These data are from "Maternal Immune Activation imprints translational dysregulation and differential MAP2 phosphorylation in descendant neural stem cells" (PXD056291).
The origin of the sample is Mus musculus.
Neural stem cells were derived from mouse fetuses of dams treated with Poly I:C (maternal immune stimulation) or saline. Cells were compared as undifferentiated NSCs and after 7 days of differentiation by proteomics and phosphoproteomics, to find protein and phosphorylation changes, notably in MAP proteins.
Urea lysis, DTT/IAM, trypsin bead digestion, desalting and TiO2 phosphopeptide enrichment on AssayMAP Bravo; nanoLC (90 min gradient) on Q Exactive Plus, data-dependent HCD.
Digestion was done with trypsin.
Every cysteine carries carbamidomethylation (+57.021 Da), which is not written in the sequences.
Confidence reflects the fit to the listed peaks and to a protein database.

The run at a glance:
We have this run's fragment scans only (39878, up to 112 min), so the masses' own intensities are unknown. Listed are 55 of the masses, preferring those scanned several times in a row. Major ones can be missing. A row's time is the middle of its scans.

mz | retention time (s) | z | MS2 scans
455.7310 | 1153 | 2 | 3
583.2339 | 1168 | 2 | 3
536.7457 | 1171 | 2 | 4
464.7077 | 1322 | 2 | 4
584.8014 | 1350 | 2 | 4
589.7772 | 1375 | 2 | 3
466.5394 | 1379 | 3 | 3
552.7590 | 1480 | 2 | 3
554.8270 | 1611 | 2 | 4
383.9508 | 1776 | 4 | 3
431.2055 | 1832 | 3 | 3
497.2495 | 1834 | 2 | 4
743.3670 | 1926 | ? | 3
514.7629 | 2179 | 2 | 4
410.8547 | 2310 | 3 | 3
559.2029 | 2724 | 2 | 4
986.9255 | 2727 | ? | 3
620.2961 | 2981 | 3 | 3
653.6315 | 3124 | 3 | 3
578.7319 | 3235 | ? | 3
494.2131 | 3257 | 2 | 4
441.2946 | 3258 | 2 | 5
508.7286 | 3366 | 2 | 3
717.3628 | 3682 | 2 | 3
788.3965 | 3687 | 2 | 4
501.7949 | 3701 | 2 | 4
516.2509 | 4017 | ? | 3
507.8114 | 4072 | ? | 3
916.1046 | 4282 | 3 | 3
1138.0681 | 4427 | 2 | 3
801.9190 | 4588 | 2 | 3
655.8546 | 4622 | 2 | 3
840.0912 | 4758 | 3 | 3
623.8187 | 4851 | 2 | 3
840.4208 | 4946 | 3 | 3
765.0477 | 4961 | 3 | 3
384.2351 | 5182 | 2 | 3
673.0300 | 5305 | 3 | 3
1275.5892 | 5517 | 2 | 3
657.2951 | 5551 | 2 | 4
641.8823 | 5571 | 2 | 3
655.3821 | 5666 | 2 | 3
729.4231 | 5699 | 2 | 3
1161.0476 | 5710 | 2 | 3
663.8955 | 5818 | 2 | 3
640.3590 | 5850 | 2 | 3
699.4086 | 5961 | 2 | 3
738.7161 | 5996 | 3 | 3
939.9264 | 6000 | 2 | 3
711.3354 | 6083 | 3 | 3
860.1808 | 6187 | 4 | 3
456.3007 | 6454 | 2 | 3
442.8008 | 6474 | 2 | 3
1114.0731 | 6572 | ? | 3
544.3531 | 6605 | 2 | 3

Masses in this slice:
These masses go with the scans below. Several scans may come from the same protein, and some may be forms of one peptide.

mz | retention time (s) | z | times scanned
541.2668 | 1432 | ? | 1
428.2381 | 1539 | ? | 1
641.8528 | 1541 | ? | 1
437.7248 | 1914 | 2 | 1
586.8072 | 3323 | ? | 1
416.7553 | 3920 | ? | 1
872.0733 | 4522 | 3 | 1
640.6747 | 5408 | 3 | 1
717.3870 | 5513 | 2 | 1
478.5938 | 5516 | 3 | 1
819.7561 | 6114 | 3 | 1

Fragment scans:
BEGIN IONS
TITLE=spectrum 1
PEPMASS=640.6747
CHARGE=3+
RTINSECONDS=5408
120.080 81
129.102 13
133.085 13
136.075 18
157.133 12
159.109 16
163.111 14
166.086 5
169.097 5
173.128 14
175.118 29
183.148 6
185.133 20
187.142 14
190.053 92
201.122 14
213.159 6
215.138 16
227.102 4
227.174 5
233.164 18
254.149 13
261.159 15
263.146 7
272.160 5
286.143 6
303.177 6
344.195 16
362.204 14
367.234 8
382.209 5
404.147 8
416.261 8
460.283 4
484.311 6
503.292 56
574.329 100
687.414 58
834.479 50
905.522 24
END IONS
Proposed peptides:
#1 IASLVSEDEAAFLASLQR - secure, 99%
Fragment matches:
- 574.33: y5
- 120.08: imm F
- 687.41: y6
- 503.29: y4
- 834.48: y7
- 175.12: y1
- 905.52: y8
- 233.16: int(FL-CO)
- 261.16: int(FL)
- 173.13: int(SL-CO)
- 201.12: int(SL)
- 254.15: b3-H2O
- 157.13: a2
- 416.26: y3
- 367.23: b4-H2O
- 213.16: int(LV)
- 303.18: y2
- 484.31: b5
- 272.16: b3

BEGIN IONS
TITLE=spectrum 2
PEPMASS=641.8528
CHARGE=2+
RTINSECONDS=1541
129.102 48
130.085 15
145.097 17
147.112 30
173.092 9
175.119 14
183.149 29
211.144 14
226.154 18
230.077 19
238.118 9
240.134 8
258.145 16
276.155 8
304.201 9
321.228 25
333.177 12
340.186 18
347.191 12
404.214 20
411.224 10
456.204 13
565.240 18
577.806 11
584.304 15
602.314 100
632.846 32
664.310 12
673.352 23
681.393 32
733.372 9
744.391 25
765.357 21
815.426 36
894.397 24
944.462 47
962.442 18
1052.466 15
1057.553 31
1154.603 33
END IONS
Proposed peptides:
#1 KPLEAAAPGTAEK - secure, 99%
Fragment matches:
- 602.31: y6
- 129.10: y1-H2O
- 944.46: y10
- 815.43: y9
- 1154.60: y12
- 681.39: b7
- 632.85: p-H2O++
- 1057.55: y11
- 147.11: y1
- 183.15: int(PL-CO)
- 744.39: y8
- 321.23: b3-H2O
- 673.35: y7
- 340.19: int(PLE)
- 226.15: b2
- 145.10: int(TA-CO)
- 258.15: y2-H2O
- 584.30: y6-H2O
- 130.09: y1-NH3
- 211.14: int(PL)
- 347.19: y3
- 577.81: y12++
- 411.22: int(PLEA)
- 173.09: int(TA)
- 240.13: int(AAP)
- 276.16: y2

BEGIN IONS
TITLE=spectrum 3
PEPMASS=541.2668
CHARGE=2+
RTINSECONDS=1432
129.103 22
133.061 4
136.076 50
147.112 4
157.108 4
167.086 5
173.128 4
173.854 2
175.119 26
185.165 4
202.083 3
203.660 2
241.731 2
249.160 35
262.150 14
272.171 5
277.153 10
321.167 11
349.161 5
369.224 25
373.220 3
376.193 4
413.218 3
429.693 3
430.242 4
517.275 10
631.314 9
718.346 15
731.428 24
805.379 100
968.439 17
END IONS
Proposed peptides:
#1 IYSSNSGPTR - secure, 99%
Fragment matches:
- 805.38: y8
- 136.08: imm Y
- 249.16: a2
- 175.12: y1
- 968.44: y9
- 718.35: y7
- 517.28: y5
- 277.15: b2
- 631.31: y6
- 157.11: y1-H2O
- 430.24: y4
- 202.08: int(SN)
- 413.22: y4-NH3
- 373.22: y3

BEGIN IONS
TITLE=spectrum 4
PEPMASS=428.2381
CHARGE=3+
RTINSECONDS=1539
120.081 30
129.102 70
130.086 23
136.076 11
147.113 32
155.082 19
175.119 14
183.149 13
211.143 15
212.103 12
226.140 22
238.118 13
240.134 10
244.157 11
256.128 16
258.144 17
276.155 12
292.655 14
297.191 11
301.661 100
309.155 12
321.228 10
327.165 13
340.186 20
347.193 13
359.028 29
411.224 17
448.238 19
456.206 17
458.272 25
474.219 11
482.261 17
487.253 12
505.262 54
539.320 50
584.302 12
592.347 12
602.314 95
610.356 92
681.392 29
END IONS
The same neutral mass as scan 2, at another charge and at about the same time. Shared peaks include scan 2's b7, y1, y2, y3 and y6.
Proposed peptides:
#1 KPLEAAAPGTAEK - secure, 99%
Fragment matches:
- 301.66: y6++
- 602.31: y6
- 610.36: b6
- 129.10: y1-H2O
- 505.26: y5
- 539.32: b5
- 147.11: y1
- 681.39: b7
- 130.09: y1-NH3
- 340.19: int(PLE)
- 155.08: int(PG)
- 448.24: y4
- 411.22: int(PLEA)
- 456.21: int(PGTAE)
- 482.26: int(PLEAA)
- 258.14: y2-H2O
- 256.13: int(PGT)
- 211.14: int(PL)
- 292.66: y6-H2O++
- 183.15: int(PL-CO)
- 327.17: int(APGT)
- 238.12: int(PGT-H2O)
- 347.19: y3
- 584.30: y6-H2O
- 487.25: y5-H2O
- 276.16: y2
- 592.35: b6-H2O
- 321.23: b3-H2O
- 240.13: int(AAP)

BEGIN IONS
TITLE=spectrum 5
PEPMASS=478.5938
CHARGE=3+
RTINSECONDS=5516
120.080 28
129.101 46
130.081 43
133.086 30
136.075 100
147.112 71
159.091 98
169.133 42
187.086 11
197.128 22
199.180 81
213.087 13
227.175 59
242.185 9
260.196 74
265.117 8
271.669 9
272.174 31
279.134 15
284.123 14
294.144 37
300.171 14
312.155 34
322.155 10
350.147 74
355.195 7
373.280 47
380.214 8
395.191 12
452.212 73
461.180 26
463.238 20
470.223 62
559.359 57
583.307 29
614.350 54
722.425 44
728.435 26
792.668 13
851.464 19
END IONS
Proposed peptides:
#1 DPVTGIEYWIIK - secure, 99%
Fragment matches:
- 136.08: imm Y
- 159.09: imm W
- 199.18: int(II-CO)
- 260.20: y2
- 350.15: int(YW)
- 452.21: b5-H2O
- 147.11: y1
- 470.22: b5
- 227.18: int(II)
- 559.36: y4
- 373.28: y3
- 129.10: y1-H2O
- 722.43: y5
- 169.13: int(PV-CO)
- 294.14: b3-H2O
- 312.16: b3
- 272.17: int(WI-CO)
- 583.31: b6
- 197.13: int(PV)
- 851.46: y6
- 300.17: int(WI)
- 213.09: b2
- 395.19: b4-H2O
- 322.16: int(YW-CO)
- 271.67: y4-NH3++
- 242.19: y2-H2O
- 355.20: int(PVTG)

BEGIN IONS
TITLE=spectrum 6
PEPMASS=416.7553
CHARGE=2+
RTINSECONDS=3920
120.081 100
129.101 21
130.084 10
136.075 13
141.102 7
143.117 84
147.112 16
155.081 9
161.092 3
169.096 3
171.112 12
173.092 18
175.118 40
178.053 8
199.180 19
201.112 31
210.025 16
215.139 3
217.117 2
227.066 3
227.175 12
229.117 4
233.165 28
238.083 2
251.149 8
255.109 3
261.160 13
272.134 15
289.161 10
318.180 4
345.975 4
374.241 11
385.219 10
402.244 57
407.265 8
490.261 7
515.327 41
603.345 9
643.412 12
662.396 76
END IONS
Proposed peptides:
#1 GIFLLNR - outside chance, 35%
#2 GIFILNR - outside chance, 30%
#3 GLFLLNR - outside chance, 30%
The I/L forms fit the peaks equally well.
Fragment matches (best match):
- 120.08: imm F
- 143.12: a2
- 662.40: y5
- 402.24: y3
- 515.33: y4
- 175.12: y1
- 233.17: int(IF-CO)
- 199.18: int(LL-CO)
- 272.13: y2-NH3
- 261.16: int(IF)
- 227.18: int(LL)
- 171.11: b2
- 374.24: int(IFL)
- 289.16: y2
- 385.22: y3-NH3
- 318.18: b3

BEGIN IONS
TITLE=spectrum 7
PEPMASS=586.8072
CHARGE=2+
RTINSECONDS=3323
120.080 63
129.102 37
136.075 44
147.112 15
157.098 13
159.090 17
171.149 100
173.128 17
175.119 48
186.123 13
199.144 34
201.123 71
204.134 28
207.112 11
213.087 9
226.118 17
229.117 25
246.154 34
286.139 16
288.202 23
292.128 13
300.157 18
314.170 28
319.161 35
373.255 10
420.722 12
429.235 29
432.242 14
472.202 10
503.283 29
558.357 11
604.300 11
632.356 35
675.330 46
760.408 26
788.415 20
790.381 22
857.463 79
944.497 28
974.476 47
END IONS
Proposed peptides:
#1 DLSPQQMVVR - secure, 99%
Fragment matches:
- 857.46: y7
- 201.12: a2
- 175.12: y1
- 632.36: y5
- 429.24: y7++
- 944.50: y8
- 760.41: y6
- 229.12: b2
- 420.72: y7-NH3++
- 373.26: y3

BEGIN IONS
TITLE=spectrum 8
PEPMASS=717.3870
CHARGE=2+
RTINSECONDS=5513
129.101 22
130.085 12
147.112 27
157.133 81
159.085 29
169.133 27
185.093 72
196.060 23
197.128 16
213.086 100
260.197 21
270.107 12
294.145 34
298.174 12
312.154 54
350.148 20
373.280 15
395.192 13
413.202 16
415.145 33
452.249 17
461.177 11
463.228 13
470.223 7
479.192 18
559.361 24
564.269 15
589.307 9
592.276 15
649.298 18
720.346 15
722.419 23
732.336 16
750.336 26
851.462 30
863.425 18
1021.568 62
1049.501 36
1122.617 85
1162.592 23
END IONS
Same neutral mass as scan 5, in a different charge state and at about the same time. The peaks in common include that scan's b3, b5, y1, y2, y3, y4, y5 and y6.
Proposed peptides:
#1 DPVTGIEYWIIK - secure, 99%
Fragment matches:
- 213.09: b2
- 1122.62: y9
- 185.09: a2
- 1021.57: y8
- 312.15: b3
- 294.15: b3-H2O
- 851.46: y6
- 147.11: y1
- 169.13: int(PV-CO)
- 559.36: y4
- 722.42: y5
- 129.10: y1-H2O
- 260.20: y2
- 350.15: int(YW)
- 479.19: int(EYW)
- 197.13: int(PV)
- 413.20: b4
- 592.28: int(IEYW)
- 373.28: y3
- 395.19: b4-H2O
- 130.09: y1-NH3
- 298.17: int(PVT)
- 461.18: int(EYW-H2O)
- 470.22: b5
Likely also present: AIGTEPDSDVLSEIMHSFAK (3+, m/z 716.35): y4 452.25, y5 589.31, y6 720.35, y9 1049.50, y10 1162.59

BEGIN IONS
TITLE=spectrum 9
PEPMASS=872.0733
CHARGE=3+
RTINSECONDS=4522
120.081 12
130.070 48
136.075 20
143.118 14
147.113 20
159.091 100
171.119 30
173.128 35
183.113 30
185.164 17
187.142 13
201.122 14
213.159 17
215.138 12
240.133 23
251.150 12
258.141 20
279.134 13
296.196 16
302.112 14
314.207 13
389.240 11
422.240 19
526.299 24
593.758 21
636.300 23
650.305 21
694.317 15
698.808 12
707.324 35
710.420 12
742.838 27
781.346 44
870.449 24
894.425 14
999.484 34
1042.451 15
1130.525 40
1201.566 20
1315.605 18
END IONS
Proposed peptides:
#1 KPDRDDWESGLNAMECALHLEK - secure, 99%
Fragment matches:
- 159.09: imm W
- 130.07: y2-NH3++
- 1130.53: y9
- 707.32: b12++
- 999.48: y8
- 742.84: b13++
- 526.30: y4
- 870.45: y7
- 650.31: b11++
- 593.76: b10++
- 147.11: y1
- 1201.57: y10
- 258.14: y2-H2O
- 1315.61: y11
- 1042.45: b8
- 302.11: int(DW)
- 698.81: b12-NH3++
- 710.42: y6
- 251.15: int(LH)
- 389.24: y3

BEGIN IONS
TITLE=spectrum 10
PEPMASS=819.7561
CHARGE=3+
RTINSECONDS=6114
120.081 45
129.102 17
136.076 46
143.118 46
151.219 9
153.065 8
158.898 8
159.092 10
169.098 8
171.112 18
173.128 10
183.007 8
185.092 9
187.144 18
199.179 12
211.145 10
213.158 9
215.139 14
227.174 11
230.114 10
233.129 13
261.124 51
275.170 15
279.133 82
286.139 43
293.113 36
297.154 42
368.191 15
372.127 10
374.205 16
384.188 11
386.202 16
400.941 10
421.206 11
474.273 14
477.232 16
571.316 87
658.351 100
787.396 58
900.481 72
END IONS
Proposed peptides:
#1 GLDYYTGVIYEAVLLESPAQAGK - probable, 90%
Fragment matches:
- 658.35: y7
- 571.32: y6
- 900.48: y9
- 787.40: y8
- 136.08: imm Y
- 143.12: a2
- 286.14: b3
- 297.15: int(PAQ)
- 293.11: int(YE)
- 171.11: b2
- 129.10: y1-H2O
- 386.20: y4-NH3
- 477.23: int(IYEA)
- 275.17: y3
- 368.19: int(PAQA)
- 474.27: y5
- 199.18: int(LL-CO)
- 227.17: int(LL)
- 421.21: int(YTGV)
- 384.19: int(SPAQ)
- 213.16: int(VI)
- 185.09: int(SP)
- 169.10: int(PA)

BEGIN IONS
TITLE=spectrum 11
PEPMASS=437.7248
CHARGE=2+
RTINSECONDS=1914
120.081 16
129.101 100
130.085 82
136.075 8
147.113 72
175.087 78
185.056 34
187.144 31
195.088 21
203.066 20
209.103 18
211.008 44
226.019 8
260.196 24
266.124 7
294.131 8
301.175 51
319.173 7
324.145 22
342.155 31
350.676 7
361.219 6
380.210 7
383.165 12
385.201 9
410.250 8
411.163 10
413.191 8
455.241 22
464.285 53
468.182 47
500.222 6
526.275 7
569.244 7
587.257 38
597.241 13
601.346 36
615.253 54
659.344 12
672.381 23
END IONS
Proposed peptides:
#1 QHFSDLK - secure, 99%
Fragment matches:
- 129.10: y1-H2O
- 130.09: y1-NH3
- 147.11: y1
- 615.25: b5
- 587.26: a5
- 260.20: y2
- 120.08: imm F
- 597.24: b5-H2O
- 385.20: a3
- 413.19: b3
- 266.12: b2
- 500.22: b4

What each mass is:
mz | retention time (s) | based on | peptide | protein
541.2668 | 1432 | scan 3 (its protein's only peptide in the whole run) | IYSSNSGPTR | Pten (rests on one peptide)
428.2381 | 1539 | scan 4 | KPLEAAAPGTAEK | Serpinh1
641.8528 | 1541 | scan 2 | KPLEAAAPGTAEK | Serpinh1
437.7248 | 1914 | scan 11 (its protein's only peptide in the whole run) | QHFSDLK | Crlf3 (rests on one peptide)
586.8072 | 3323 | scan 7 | DLSPQQMVVR | Hars2
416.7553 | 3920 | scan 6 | GIFLLNR (I or L uncertain) | Itgb1bp1 (or a close relative)
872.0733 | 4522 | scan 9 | KPDRDDWESGLNAMECALHLEK | Fth1
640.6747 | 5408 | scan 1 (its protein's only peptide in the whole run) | IASLVSEDEAAFLASLQR | Aars2 (rests on one peptide)
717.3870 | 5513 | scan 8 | DPVTGIEYWIIK | Ctsc
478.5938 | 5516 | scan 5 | DPVTGIEYWIIK | Ctsc
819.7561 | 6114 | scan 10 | GLDYYTGVIYEAVLLESPAQAGK | Hars2

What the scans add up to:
- Scans 7 and 10: 2 peptides of Histidine--tRNA ligase, mitochondrial (Hars2, Q99KK9). These scans cover residues 64-73 and 327-349 of its 505 residues.